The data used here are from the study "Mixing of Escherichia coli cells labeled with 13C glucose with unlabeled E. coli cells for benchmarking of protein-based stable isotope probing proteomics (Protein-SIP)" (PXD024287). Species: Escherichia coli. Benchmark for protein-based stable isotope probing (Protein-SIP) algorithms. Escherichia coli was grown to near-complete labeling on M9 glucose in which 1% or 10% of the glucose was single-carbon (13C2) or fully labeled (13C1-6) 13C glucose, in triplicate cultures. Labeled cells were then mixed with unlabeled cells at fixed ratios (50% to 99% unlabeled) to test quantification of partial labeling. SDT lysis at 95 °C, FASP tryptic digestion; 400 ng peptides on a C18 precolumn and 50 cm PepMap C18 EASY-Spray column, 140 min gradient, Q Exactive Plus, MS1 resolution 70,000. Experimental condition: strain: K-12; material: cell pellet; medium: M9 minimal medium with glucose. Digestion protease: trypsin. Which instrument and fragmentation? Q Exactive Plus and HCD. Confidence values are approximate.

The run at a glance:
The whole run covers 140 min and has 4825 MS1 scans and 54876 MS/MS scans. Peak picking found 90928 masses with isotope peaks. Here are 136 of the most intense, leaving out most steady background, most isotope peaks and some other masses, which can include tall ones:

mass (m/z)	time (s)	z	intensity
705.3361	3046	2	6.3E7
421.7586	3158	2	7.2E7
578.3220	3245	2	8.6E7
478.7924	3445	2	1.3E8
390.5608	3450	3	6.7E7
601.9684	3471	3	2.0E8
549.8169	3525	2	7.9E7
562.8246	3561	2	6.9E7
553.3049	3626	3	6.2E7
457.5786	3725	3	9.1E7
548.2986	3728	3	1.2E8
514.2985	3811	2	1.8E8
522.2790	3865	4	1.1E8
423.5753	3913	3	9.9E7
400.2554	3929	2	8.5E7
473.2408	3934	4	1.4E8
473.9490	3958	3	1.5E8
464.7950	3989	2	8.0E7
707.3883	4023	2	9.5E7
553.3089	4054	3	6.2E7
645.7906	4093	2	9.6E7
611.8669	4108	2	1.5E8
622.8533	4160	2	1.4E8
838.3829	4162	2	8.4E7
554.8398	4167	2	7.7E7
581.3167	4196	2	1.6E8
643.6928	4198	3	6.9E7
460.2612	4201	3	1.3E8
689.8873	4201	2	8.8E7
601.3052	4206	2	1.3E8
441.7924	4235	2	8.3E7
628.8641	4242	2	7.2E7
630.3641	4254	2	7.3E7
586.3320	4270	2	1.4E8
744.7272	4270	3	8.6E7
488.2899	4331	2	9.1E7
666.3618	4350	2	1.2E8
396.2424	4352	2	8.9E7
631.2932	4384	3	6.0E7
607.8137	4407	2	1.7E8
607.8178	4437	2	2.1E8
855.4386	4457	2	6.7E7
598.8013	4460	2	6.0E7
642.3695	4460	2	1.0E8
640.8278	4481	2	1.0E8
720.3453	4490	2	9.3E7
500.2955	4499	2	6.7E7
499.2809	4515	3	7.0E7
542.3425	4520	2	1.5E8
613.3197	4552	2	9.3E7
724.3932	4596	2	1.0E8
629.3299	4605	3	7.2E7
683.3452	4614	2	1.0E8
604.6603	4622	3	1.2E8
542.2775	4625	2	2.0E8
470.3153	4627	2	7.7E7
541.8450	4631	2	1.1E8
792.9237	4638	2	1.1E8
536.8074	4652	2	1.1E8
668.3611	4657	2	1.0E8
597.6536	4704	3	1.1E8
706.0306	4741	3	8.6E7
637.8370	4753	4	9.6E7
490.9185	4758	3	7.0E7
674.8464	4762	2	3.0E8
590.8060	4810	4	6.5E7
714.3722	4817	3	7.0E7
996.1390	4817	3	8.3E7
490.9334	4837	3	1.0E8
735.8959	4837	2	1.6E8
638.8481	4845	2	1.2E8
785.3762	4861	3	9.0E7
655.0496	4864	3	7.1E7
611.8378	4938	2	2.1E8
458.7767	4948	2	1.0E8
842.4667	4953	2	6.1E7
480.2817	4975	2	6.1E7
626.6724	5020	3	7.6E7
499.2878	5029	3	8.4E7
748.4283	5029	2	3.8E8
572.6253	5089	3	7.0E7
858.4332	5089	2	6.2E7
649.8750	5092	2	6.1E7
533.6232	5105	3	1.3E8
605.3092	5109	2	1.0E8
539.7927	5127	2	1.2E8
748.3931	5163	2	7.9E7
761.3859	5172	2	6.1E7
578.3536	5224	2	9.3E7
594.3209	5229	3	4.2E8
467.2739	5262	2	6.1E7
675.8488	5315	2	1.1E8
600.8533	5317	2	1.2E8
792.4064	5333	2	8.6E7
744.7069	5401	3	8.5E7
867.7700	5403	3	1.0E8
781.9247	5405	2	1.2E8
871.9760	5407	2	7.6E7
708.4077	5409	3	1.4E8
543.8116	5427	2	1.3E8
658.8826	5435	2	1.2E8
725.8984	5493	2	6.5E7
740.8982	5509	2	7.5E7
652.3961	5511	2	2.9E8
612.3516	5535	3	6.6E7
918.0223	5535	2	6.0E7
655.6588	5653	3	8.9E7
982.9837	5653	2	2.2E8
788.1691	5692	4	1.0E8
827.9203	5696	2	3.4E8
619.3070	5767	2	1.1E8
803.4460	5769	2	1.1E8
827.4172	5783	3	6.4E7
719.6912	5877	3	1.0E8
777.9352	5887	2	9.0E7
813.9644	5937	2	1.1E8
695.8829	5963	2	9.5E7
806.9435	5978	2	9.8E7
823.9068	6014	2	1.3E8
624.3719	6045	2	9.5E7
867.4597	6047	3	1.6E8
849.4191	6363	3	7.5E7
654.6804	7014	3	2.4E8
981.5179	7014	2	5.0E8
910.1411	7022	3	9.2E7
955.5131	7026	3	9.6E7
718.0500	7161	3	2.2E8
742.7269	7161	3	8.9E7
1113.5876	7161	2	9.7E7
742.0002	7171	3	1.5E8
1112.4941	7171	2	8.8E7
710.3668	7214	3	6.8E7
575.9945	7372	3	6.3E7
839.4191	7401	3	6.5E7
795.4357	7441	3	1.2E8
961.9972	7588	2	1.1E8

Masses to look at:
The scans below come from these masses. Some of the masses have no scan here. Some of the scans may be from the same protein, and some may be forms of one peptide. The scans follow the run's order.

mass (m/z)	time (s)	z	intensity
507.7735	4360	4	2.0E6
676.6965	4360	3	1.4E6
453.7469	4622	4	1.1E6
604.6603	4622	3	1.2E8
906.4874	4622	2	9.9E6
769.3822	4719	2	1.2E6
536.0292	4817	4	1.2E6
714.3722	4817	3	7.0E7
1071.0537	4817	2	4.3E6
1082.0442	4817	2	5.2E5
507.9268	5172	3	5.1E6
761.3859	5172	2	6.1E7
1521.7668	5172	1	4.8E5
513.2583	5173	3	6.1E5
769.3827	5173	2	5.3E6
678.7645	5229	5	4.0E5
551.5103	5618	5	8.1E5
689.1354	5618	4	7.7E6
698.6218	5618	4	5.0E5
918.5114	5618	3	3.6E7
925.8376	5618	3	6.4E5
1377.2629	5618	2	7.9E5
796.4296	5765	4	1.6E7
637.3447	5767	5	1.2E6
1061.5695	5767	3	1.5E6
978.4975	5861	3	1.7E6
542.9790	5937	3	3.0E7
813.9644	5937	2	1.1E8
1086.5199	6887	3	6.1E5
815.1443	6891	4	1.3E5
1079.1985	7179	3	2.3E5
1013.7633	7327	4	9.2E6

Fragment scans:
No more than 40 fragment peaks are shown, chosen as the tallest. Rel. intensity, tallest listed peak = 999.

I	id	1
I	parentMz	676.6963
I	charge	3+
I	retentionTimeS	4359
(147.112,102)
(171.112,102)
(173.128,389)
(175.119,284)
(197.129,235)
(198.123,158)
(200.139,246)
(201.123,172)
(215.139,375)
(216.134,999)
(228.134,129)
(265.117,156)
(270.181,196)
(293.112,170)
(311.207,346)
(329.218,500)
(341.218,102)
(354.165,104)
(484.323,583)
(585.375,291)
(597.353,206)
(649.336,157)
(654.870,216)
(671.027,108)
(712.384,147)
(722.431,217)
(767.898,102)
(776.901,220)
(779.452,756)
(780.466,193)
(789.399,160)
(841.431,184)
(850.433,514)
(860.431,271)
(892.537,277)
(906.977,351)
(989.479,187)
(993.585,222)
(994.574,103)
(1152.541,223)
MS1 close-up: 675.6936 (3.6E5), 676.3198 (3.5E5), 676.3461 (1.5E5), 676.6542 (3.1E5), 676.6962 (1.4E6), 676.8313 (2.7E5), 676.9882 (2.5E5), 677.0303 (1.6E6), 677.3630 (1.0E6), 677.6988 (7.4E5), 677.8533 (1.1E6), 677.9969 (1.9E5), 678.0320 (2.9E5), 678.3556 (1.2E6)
Possible identities:
* SKIFEDN(+0.98)SLTIGHTPLVR | confident
Peak annotations: 216.134 b2+ | 779.452 y7+ | 484.323 y4+ | 850.433 y15++ | 329.218 b3+ | 173.128 int SL-CO | 215.139 int LT | 906.977 y16++ | 311.207 b3-H2O+ | 585.375 y5+ | 175.119 y1+ | 892.537 y8+ | 197.129 int LT-H2O | 993.585 y9+ | 776.901 y14++ | 722.431 y6+ | 654.870 y12++ | 597.353 y11++ | 841.431 y15-H2O++ | 201.123 int SL | 198.123 b2-H2O+ | 712.384 y13++ | 671.027 p-NH3+++ | 767.898 y14-H2O++ | 171.112 int IG

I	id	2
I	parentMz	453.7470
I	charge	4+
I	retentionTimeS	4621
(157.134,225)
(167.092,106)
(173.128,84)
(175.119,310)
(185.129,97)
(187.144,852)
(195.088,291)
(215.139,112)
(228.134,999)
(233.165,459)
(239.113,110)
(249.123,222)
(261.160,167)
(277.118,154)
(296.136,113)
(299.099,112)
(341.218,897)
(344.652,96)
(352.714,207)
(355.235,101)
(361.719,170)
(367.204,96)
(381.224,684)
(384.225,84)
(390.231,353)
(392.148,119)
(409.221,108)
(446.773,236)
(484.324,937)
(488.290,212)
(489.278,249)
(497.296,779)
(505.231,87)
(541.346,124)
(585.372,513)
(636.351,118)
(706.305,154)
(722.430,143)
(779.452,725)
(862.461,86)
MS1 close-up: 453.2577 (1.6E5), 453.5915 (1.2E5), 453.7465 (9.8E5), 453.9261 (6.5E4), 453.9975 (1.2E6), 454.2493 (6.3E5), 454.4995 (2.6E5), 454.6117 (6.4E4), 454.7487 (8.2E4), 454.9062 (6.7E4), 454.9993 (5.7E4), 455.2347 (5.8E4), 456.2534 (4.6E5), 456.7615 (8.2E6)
Compared with scan 1, this peptide measures about 216.11 Da lighter. Recurring here: that scan's y1+, y4+, y5+, y6+ and y7+.
Possible identities:
* IFEDNSLTIGHTPLVR | confident
Peak annotations: 484.324 y4+ | 187.144 int LT-CO | 497.296 y9++ | 779.452 y7+ | 381.224 y7-H2O++ | 585.372 y5+ | 233.165 a2+ | 390.231 y7++ | 175.119 y1+ | 195.088 int GH | 446.773 y8++ | 249.123 int FE-CO | 488.290 y9-H2O++ | 352.714 y6-H2O++ | 361.719 y6++ | 261.160 b2+ | 706.305 b6+ | 277.118 int FE | 722.430 y6+ | 392.148 int FED | 296.136 int GHT | 215.139 int LT | 239.113 int HT | 409.221 int TIGH | 167.092 int GH-CO | 505.231 b4+

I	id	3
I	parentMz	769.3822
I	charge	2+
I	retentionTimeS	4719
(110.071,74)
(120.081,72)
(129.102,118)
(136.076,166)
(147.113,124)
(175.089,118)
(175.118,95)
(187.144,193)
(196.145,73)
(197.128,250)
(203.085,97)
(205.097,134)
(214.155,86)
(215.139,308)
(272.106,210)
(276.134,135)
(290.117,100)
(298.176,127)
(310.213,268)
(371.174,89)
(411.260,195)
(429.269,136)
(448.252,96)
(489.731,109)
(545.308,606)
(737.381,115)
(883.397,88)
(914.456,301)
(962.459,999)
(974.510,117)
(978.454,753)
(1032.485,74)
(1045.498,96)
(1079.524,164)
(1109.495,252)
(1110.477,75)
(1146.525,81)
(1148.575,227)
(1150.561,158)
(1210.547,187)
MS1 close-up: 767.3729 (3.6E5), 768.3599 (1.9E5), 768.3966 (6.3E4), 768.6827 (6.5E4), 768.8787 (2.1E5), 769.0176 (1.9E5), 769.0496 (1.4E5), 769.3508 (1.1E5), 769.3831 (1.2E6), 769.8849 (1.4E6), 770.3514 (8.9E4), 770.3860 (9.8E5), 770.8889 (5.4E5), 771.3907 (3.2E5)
Possible identities:
* LTLTMPETM(+15.99)SIER | probable
Peak annotations: 978.454 y8+ | 215.139 b2+ | 914.456 y8-CH4SO+ | 310.213 b3-H2O+ | 1109.495 y9+ | 197.128 b2-H2O+ | 411.260 b4-H2O+ | 187.144 a2+ | 1210.547 y10+ | 429.269 b4+ | 737.381 p-CH4SO++ | 489.731 y8++ | 1045.498 y9-CH4SO+ | 175.118 y1+

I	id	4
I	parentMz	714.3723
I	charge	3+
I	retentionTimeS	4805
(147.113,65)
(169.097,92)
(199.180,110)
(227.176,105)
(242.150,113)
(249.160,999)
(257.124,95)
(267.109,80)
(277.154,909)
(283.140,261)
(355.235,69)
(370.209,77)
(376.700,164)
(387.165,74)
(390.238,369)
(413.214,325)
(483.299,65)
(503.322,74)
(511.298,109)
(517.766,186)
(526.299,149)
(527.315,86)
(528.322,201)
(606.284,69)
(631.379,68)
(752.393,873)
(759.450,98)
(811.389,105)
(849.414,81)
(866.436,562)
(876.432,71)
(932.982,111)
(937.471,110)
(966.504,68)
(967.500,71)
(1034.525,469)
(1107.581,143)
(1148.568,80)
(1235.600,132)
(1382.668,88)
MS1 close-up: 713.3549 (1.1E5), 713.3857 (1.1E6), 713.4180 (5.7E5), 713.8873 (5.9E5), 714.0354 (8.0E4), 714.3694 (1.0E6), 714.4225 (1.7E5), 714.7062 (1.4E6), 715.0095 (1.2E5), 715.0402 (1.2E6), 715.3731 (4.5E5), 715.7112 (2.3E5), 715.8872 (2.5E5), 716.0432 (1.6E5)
Possible identities:
* YLLLQQFSNPANPEIHEK | confident
Peak annotations: 249.160 a2+ | 277.154 b2+ | 752.393 y6+ | 866.436 y7+ | 1034.525 y9+ | 390.238 b3+ | 413.214 y3+ | 283.140 int NPA | 517.766 y9++ | 376.700 y6++ | 526.299 y4+ | 1107.581 b9+ | 1235.600 y11+ | 242.150 int LQ | 932.982 y16++ | 937.471 y8+ | 199.180 int LL-CO | 227.176 int LL | 811.389 y14-NH3++ | 257.124 int QQ | 169.097 int PA | 1382.668 y12+ | 849.414 y7-NH3+ | 1148.568 y10+ | 267.109 int HE | 370.209 int LQQ | 503.322 b4+ | 876.432 y15++ | 606.284 int PEIHE | 355.235 int LLQ | 631.379 b5+ | 147.113 y1+

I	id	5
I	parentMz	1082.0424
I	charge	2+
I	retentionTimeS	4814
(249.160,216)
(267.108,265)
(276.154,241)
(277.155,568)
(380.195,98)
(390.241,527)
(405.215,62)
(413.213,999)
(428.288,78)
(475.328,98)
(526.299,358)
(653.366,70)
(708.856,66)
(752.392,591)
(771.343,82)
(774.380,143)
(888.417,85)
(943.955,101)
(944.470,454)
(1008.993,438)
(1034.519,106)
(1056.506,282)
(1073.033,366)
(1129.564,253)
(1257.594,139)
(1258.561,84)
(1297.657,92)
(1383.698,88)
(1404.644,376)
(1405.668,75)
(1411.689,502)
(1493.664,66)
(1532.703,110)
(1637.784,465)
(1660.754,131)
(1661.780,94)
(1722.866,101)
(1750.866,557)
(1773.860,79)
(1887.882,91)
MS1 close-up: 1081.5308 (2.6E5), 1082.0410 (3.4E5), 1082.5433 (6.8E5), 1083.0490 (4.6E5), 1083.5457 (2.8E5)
Possible identities: unassigned

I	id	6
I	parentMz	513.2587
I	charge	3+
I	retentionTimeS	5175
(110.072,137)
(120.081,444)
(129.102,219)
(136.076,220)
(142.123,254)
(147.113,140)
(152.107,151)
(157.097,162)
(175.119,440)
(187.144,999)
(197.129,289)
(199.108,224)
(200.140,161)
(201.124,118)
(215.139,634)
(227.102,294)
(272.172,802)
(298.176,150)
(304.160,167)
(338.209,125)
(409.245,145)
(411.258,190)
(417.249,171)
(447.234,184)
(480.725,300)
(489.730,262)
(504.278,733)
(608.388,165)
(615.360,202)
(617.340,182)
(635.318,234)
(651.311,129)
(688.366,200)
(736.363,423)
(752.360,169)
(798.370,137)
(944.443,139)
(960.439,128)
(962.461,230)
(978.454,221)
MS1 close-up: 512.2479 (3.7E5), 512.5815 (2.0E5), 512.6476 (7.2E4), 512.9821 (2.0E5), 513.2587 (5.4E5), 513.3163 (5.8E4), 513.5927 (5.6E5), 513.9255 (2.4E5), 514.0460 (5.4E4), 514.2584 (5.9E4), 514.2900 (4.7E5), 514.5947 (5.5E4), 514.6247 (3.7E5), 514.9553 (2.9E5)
Same neutral mass as scan 3, in a different charge state, but 8 min later. The peaks in common include scan 3's b2+, y1+, y8+ and y8++.
Possible identities:
* LTLTMPETM(+15.99)SIER | probable
* LTLTM(+15.99)PETMSIER | unlikely
Too few site-determining ions to place the modification firmly.
Peak annotations (first sequence): 187.144 a2+ | 504.278 y4+ | 215.139 b2+ | 175.119 y1+ | 480.725 y8-H2O++ | 227.102 int PE | 197.129 b2-H2O+ | 489.730 y8++ | 199.108 int PE-CO | 978.454 y8+ | 688.366 y6-CH4SO+ | 411.258 b4-H2O+ | 417.249 y3+ | 752.360 y6+ | 304.160 y2+ | 651.311 y5+ | 960.439 y8-H2O+ | 201.124 int SI

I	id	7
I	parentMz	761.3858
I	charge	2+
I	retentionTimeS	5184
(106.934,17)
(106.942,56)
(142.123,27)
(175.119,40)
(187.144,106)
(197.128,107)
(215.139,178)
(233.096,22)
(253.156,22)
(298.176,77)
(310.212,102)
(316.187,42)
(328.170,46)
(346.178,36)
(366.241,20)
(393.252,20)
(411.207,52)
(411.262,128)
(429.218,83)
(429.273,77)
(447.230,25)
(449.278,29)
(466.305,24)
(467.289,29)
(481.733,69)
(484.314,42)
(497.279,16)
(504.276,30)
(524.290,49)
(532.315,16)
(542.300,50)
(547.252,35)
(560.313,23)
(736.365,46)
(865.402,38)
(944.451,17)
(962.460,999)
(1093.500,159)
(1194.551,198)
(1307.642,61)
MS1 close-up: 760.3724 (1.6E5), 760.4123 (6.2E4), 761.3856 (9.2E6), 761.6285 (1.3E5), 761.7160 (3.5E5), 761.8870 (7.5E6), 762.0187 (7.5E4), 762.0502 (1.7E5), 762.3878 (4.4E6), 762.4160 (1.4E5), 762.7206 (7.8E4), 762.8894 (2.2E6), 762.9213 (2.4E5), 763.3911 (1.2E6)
Relative to scan 3, this peptide measures about 15.99 Da lighter. The peaks in common include scan 3's b2+, b4+ and y1+. Shifted by that mass, divided by the ion's charge: scan 3's y8+ to 962.460, y8++ to 481.733, y9+ to 1093.500, y10+ to 1194.551.
Possible identities:
* LTLTMPETMSIER | confident
Peak annotations: 962.460 y8+ | 1194.551 y10+ | 215.139 b2+ | 1093.500 y9+ | 411.262 b4-H2O+ | 197.128 b2-H2O+ | 187.144 a2+ | 310.212 b3-H2O+ | 298.176 int TLT-H2O | 429.273 b4+ | 481.733 y8++ | 1307.642 y11+ | 542.300 b5-H2O+ | 328.170 int LTM-H2O | 736.365 y6+ | 316.187 int TLT | 175.119 y1+ | 865.402 y7+ | 346.178 int LTM | 547.252 y9++ | 504.276 y4+ | 447.230 int TLTM | 560.313 b5+ | 233.096 int TM | 944.451 y8-H2O+ | 532.315 a5+

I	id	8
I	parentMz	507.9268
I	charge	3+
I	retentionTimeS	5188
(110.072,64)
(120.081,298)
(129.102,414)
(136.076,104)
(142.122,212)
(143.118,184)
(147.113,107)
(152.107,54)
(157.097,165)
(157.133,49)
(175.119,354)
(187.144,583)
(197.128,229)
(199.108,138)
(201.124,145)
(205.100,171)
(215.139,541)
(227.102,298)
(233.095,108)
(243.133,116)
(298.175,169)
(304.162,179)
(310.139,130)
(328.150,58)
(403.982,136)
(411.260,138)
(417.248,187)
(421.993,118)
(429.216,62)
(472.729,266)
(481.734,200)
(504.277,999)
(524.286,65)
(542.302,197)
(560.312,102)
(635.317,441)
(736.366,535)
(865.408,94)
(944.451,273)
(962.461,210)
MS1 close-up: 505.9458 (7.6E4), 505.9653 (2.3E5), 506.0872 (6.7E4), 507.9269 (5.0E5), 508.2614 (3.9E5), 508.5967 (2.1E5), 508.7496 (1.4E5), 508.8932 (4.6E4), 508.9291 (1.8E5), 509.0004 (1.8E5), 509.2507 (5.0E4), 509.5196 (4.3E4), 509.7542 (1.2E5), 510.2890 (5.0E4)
The same neutral mass as scan 7, at another charge and at about the same time. Recurring here: scan 7's b2+, b5+, y1+, y4+, y6+, y7+, y8+ and y8++.
Possible identities:
* LTLTMPETMSIER | confident
Peak annotations: 504.277 y4+ | 187.144 a2+ | 215.139 b2+ | 736.366 y6+ | 635.317 y5+ | 175.119 y1+ | 227.102 int PE | 944.451 y8-H2O+ | 472.729 y8-H2O++ | 197.128 b2-H2O+ | 962.461 y8+ | 481.734 y8++ | 542.302 b5-H2O+ | 417.248 y3+ | 304.162 y2+ | 205.100 int TM-CO | 201.124 int SI | 199.108 int PE-CO | 411.260 b4-H2O+ | 310.139 int PET-H2O | 243.133 int IE | 233.095 int TM | 560.312 b5+ | 865.408 y7+ | 328.150 int PET

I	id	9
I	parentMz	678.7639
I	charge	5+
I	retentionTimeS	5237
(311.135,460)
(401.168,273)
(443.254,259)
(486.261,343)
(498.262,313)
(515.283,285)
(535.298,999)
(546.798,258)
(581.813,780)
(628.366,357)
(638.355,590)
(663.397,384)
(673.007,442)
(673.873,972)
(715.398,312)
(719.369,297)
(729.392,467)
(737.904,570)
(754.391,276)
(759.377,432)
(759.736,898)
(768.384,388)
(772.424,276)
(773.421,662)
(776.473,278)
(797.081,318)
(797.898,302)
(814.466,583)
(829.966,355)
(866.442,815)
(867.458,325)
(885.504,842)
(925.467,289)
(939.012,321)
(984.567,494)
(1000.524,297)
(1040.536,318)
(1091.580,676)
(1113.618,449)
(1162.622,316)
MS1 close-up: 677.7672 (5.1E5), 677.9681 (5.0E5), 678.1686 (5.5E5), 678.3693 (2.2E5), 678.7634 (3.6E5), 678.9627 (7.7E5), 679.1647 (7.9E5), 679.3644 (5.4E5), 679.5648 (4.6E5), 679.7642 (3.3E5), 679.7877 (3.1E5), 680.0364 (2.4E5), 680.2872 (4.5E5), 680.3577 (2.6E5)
Possible identities:
* GKTDLISVAVEPTDSPVIAQALAGEEIKPGPHK + a sodium ion in place of a proton (+21.982 Da) (site open) | probable
Peak annotations: 535.298 y5+ | 673.873 y13++ | 759.736 y22+++ | 885.504 b9+ | 866.442 b17++ | 581.813 y11++ | 1091.580 y10+ | 773.421 y15++ | 638.355 y12++ | 814.466 b8+ | 737.904 y14++ | 984.567 b10+ | 729.392 y14-NH3++ | 1113.618 b11+ | 759.377 b15-H2O++ | 768.384 b15++ | 663.397 y6+ | 628.366 b6+ | 829.966 y16++ | 1162.622 y11+ | 498.262 b5-NH3+ | 715.398 b7+ | 515.283 b5+ | 776.473 y7+ | 443.254 b9++

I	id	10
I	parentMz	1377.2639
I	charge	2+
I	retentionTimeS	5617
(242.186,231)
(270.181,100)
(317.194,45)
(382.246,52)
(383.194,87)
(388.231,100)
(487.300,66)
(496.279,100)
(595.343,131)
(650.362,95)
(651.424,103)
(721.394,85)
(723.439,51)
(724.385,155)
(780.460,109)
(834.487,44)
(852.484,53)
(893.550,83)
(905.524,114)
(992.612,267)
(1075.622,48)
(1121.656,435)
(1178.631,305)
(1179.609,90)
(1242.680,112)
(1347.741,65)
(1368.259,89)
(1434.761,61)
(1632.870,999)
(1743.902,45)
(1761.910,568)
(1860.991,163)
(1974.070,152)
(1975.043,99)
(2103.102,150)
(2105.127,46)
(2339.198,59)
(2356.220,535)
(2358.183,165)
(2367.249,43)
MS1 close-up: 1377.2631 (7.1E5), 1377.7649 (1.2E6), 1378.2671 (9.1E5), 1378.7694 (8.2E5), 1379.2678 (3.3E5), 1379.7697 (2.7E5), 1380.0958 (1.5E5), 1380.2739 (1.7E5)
Possible identities:
* GVLKPGVELVEPTSGNTGIALAYVAAAR | confident
Peak annotations: 1632.870 y17+ | 1761.910 y18+ | 2356.220 y24+ | 1121.656 b11+ | 1178.631 y24++ | 992.612 b10+ | 242.186 a3+ | 1860.991 y19+ | 1974.070 y20+ | 2103.102 y21+ | 595.343 int PGVELV | 905.524 y9+ | 1242.680 y25++ | 780.460 b8+ | 651.424 b7+ | 270.181 b3+ | 388.231 y4+ | 496.279 int PGVEL | 650.362 y6+ | 1368.259 p-H2O++ | 383.194 int PGVE | 721.394 y7+ | 893.550 b9+ | 487.300 y5+ | 1347.741 y14+ | 1434.761 y15+ | 2339.198 y24-NH3+ | 382.246 int KPGV | 1075.622 y11+ | 1743.902 y18-H2O+ | 317.194 y3+ | 834.487 y8+

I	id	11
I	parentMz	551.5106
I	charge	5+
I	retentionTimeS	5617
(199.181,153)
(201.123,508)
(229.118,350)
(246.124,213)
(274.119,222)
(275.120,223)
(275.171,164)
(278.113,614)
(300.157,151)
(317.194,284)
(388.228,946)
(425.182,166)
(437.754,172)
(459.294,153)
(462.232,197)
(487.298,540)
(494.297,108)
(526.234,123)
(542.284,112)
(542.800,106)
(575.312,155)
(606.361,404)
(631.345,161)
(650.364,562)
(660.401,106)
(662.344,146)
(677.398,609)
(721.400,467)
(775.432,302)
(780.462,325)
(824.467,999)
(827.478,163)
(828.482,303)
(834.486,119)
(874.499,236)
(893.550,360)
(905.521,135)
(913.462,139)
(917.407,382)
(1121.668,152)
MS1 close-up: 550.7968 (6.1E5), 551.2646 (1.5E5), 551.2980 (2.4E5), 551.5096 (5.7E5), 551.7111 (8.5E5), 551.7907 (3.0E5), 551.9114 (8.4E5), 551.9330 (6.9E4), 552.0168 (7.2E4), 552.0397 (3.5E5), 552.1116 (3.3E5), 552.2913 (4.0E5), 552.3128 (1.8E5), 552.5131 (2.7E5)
Same neutral mass as scan 10, at another charge and at about the same time. Shared peaks include that scan's b11+, y3+, y4+, y5+, y6+, y7+, y8+ and y9+.
Possible identities:
* GVLKPGVELVEPTSGNTGIALAYVAAAR | probable
Peak annotations: 388.228 y4+ | 650.364 y6+ | 487.298 y5+ | 721.400 y7+ | 893.550 b9+ | 780.462 b8+ | 317.194 y3+ | 1121.668 b11+ | 905.521 y9+ | 834.486 y8+
Looks chimeric with: LLDDGKEHFFINISLDTAR, 4+, precursor 551.79. Ions: 462.232 y4+ | 575.312 y5+ | 662.344 y6+ | 775.432 y7+

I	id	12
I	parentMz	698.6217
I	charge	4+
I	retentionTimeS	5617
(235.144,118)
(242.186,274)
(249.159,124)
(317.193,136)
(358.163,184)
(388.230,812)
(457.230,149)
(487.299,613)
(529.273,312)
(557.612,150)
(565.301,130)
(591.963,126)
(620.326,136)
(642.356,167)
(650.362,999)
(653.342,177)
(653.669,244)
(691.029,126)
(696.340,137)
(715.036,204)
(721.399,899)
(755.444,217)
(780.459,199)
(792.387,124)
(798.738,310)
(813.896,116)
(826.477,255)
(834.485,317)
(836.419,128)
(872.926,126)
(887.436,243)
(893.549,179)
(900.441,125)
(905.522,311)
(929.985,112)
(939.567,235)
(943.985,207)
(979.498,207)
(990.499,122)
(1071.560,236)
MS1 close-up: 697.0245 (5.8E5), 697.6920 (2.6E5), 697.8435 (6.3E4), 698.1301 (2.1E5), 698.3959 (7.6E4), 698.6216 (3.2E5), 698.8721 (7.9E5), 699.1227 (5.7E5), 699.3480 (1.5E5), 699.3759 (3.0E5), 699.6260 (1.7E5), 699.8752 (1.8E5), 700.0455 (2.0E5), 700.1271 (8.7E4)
Possible identities:
* GVLKPGVELVEPTSGNTGIALAYVAAAR + a calcium ion in place of two protons (+37.947 Da) (site open) | possible
Peak annotations: 650.362 y6+ | 721.399 y7+ | 388.230 y4+ | 487.299 y5+ | 834.485 y8+ | 905.522 y9+ | 242.186 a3+ | 887.436 b18++ | 1071.560 b22++ | 979.498 b20++ | 943.985 b19++ | 780.459 b8+ | 893.549 b9+ | 317.193 y3+ | 900.441 y18++

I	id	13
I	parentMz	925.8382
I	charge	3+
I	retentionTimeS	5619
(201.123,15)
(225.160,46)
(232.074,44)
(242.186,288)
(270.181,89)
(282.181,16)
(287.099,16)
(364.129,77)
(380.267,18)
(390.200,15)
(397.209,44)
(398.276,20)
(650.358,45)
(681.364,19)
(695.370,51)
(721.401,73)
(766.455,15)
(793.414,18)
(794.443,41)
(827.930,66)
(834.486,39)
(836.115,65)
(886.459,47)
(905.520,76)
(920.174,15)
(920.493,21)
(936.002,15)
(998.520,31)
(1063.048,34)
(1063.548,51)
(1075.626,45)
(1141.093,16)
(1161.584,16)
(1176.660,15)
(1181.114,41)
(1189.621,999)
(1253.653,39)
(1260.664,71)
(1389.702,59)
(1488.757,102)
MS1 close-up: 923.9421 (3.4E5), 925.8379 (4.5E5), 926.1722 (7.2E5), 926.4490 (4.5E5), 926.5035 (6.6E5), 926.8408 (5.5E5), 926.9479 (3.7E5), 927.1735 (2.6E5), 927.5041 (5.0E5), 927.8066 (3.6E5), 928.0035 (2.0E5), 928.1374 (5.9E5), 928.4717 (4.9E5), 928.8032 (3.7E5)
Possible identities:
* GVLKPGVELVEPTSGNTGIALAYVAAAR with a sodium ion in place of a proton (+21.982 Da); the site is not settled | possible
Peak annotations: 1189.621 y24++ | 242.186 a3+ | 270.181 b3+ | 905.520 y9+ | 721.401 y7+ | 836.115 y25+++ | 1063.548 y21++ isotope | 1075.626 y11+ | 650.358 y6+ | 1181.114 y24-NH3++ | 834.486 y8+ | 1063.048 y21++ | 998.520 y20++ | 398.276 b4+ | 380.267 b4-H2O+ | 1141.093 y23++ | 936.002 b19++

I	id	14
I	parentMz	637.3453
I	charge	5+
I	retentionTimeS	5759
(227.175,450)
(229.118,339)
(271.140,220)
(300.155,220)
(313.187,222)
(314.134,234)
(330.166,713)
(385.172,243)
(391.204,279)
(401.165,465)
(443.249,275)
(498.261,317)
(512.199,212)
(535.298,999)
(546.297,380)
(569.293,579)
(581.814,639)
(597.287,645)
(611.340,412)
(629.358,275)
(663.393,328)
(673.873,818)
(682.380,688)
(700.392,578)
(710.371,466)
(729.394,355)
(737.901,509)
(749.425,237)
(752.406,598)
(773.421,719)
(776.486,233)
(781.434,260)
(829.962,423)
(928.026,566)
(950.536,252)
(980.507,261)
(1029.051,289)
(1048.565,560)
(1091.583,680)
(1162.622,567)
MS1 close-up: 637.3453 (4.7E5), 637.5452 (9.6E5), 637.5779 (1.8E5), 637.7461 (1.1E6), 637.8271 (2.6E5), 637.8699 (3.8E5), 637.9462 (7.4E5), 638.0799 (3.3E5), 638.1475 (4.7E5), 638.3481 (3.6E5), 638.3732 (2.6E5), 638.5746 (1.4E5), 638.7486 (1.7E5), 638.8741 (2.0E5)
Relative to scan 9, the neutral mass is about 207.09 Da lighter. Shared peaks include scan 9's y6+, y10+, y11+, y11++, y13++, y14++, y15++ and y16++.
Possible identities:
* TDLISVAVEPTDSPVIAQALAGEEIKPGPHK | confident
Peak annotations: 535.298 y5+ | 673.873 y13++ | 773.421 y15++ | 330.166 b3+ | 682.380 b7-H2O+ | 1091.583 y10+ | 597.287 int PTDSPV | 581.814 y11++ | 752.406 y22+++ | 700.392 b7+ | 1162.622 y11+ | 928.026 y18++ | 737.901 y14++ | 401.165 int PTDS | 227.175 int LI | 829.962 y16++ | 611.340 b6-H2O+ | 546.297 y10++ | 729.394 y14-NH3++ | 229.118 int DL | 663.393 y6+ | 1029.051 y20++ | 443.249 b4+ | 314.134 int PTD | 313.187 int IAQ | 271.140 int AQA | 300.155 int AVE

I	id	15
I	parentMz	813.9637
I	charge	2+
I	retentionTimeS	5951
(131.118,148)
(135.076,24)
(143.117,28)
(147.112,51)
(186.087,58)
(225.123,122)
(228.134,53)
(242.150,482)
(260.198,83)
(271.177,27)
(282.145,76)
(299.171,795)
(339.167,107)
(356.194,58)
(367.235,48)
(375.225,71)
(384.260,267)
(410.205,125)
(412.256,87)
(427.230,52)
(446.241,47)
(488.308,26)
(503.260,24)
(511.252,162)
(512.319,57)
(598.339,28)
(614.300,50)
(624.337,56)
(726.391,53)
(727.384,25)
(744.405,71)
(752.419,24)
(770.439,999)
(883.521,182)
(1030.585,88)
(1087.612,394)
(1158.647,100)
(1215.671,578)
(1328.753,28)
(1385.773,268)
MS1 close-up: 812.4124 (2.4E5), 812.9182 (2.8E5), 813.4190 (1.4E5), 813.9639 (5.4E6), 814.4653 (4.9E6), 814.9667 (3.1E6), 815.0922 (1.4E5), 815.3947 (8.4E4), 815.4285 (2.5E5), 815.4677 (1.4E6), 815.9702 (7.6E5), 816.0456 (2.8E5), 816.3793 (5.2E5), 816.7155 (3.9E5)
Possible identities:
* IQGIGAGFIPANLDLK | confident
Peak annotations: 770.439 y7+ | 299.171 b3+ | 1215.671 y12+ | 242.150 b2+ | 1087.612 y10+ | 1385.773 y14+ | 384.260 a4+ | 883.521 y8+ | 511.252 int PANLD | 225.123 b2-NH3+ | 1158.647 y11+ | 1030.585 y9+ | 412.256 b4+ | 260.198 y2+ | 282.145 b3-NH3+ | 375.225 y3+ | 744.405 b8+ | 186.087 int QG | 356.194 int QGIG | 624.337 int PANLDL | 726.391 b8-H2O+ | 228.134 int NL | 147.112 y1+ | 1328.753 y13+ | 271.177 a3+ | 488.308 y4+ | 727.384 b8-NH3+ | 752.419 y7-H2O+

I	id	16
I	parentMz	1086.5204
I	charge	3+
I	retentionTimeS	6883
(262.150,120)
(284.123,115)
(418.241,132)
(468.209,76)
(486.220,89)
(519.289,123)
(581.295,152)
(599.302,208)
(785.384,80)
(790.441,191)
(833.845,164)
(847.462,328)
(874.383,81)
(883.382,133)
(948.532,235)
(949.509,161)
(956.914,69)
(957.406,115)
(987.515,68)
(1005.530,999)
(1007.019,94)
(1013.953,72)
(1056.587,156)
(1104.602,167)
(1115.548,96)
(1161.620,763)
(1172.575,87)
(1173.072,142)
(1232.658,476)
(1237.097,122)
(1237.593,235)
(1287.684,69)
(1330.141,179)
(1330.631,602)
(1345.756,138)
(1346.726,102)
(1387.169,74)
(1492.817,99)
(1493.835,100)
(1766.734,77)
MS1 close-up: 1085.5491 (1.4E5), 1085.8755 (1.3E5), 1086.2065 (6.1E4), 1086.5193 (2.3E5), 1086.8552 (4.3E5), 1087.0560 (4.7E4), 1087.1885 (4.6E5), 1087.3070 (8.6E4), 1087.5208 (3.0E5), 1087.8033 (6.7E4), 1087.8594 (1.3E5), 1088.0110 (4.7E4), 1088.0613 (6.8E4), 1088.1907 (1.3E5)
Possible identities:
* TTGPEIWEDTDGQVDVFIAGVGTGGTLTGVSR + a sodium ion in place of a proton (+21.982 Da) (site open) | probable
Peak annotations: 1005.530 y11+ | 1161.620 y13+ | 1232.658 y14+ | 847.462 y9+ | 1237.593 y25++ isotope | 599.302 b6+ | 790.441 y8+ | 1330.141 y26++ | 1104.602 y12+ | 581.295 b6-H2O+ | 1173.072 y24++ isotope | 1345.756 y15+ | 418.241 y4+ | 519.289 y5+ | 1237.097 y25++ | 262.150 y2+ | 284.123 int GPE | 1492.817 y16+ | 1007.019 y21++ | 486.220 b5+ | 1172.575 y24++ | 785.384 b7+ | 468.209 b5-H2O+ | 987.515 y11-H2O+

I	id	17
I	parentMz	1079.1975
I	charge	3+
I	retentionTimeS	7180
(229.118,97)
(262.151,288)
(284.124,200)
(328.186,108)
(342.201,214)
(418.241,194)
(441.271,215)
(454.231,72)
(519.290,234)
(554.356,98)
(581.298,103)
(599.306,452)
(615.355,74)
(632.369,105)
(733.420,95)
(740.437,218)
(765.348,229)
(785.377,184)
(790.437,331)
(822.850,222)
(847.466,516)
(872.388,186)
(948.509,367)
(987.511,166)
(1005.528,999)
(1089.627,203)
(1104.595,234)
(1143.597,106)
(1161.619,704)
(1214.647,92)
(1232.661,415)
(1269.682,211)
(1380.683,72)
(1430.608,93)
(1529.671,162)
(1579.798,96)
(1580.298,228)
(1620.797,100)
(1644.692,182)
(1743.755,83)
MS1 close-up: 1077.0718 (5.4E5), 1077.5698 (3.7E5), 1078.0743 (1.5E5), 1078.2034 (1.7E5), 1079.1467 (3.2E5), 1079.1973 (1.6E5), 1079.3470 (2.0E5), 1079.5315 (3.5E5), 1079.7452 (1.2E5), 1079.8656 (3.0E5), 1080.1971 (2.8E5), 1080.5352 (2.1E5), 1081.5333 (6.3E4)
Relative to scan 16, the neutral mass is about 21.97 Da lighter. Shared peaks include scan 16's y4+, y5+, y8+, y9+, y11+, y12+, y13+ and y14+.
Possible identities:
* TTGPEIWEDTDGQVDVFIAGVGTGGTLTGVSR | confident
Peak annotations: 1005.528 y11+ | 1161.619 y13+ | 847.466 y9+ | 599.306 b6+ | 1232.661 y14+ | 948.509 y10+ | 790.437 y8+ | 262.151 y2+ | 1104.595 y12+ | 519.290 y5+ | 284.124 int GPE | 418.241 y4+ | 785.377 b7+ | 1644.692 b15+ | 987.511 y11-H2O+ | 1529.671 b14+ | 1143.597 y13-H2O+ | 632.369 y6+ | 581.298 b6-H2O+ | 733.420 y7+ | 1430.608 b13+ | 1214.647 y14-H2O+ | 1743.755 b16+ | 615.355 y6-NH3+

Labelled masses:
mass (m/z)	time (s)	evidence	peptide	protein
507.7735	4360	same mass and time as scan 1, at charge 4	SKIFEDN(+0.98)SLTIGHTPLVR	cysK
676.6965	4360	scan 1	SKIFEDN(+0.98)SLTIGHTPLVR	cysK
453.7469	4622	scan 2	IFEDNSLTIGHTPLVR	cysK
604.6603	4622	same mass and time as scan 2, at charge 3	IFEDNSLTIGHTPLVR	cysK
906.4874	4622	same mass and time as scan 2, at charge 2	IFEDNSLTIGHTPLVR	cysK
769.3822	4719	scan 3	LTLTMPETM(+15.99)SIER	cysK
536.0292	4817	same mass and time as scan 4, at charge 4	YLLLQQFSNPANPEIHEK	cysK
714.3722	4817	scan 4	YLLLQQFSNPANPEIHEK	cysK
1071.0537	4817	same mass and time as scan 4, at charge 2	YLLLQQFSNPANPEIHEK	cysK
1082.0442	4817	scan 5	unassigned	-
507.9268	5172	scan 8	LTLTMPETMSIER	cysK
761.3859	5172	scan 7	LTLTMPETMSIER	cysK
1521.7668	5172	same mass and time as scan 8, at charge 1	LTLTMPETMSIER	cysK
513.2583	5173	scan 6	LTLTMPETM(+15.99)SIER (site uncertain)	cysK
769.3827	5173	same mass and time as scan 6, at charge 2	LTLTMPETM(+15.99)SIER (site uncertain)	cysK
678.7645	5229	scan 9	GKTDLISVAVEPTDSPVIAQALAGEEIKPGPHK, carrying a sodium ion in place of a proton (+21.982 Da) at an undetermined site	cysK
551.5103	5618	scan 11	GVLKPGVELVEPTSGNTGIALAYVAAAR	cysK
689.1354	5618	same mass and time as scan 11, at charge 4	GVLKPGVELVEPTSGNTGIALAYVAAAR	cysK
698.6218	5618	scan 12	GVLKPGVELVEPTSGNTGIALAYVAAAR and a calcium ion in place of two protons (+37.947 Da), position not fixed by the fragments (only a guess)	cysK, if the peptide is right
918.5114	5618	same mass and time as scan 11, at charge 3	GVLKPGVELVEPTSGNTGIALAYVAAAR	cysK
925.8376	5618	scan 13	GVLKPGVELVEPTSGNTGIALAYVAAAR and a sodium ion in place of a proton (+21.982 Da), position not fixed by the fragments (only a guess)	cysK, if the peptide is right
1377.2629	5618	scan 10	GVLKPGVELVEPTSGNTGIALAYVAAAR	cysK
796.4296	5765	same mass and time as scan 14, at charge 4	TDLISVAVEPTDSPVIAQALAGEEIKPGPHK	cysK
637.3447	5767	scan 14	TDLISVAVEPTDSPVIAQALAGEEIKPGPHK	cysK
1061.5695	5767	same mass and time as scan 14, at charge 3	TDLISVAVEPTDSPVIAQALAGEEIKPGPHK	cysK
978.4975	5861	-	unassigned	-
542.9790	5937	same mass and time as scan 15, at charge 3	IQGIGAGFIPANLDLK	cysK
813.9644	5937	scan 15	IQGIGAGFIPANLDLK	cysK
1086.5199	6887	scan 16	TTGPEIWEDTDGQVDVFIAGVGTGGTLTGVSR with a sodium ion in place of a proton (+21.982 Da) (unlocalised)	cysK
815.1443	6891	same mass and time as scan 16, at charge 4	TTGPEIWEDTDGQVDVFIAGVGTGGTLTGVSR with a sodium ion in place of a proton (+21.982 Da); the site is not settled	cysK
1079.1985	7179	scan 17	TTGPEIWEDTDGQVDVFIAGVGTGGTLTGVSR	cysK
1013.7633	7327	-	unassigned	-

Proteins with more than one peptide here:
- Scans 1, 2, 3, 4, 6, 7, 8, 9, 10, 11, 14, 15, 16 and 17: 9 peptides of Cysteine synthase A (cysK, P0ABK6). These scans cover residues 2-19, 57-84, 88-100, 138-187 and 194-242 of its 323 residues. Scans 12 and 13 may belong here too.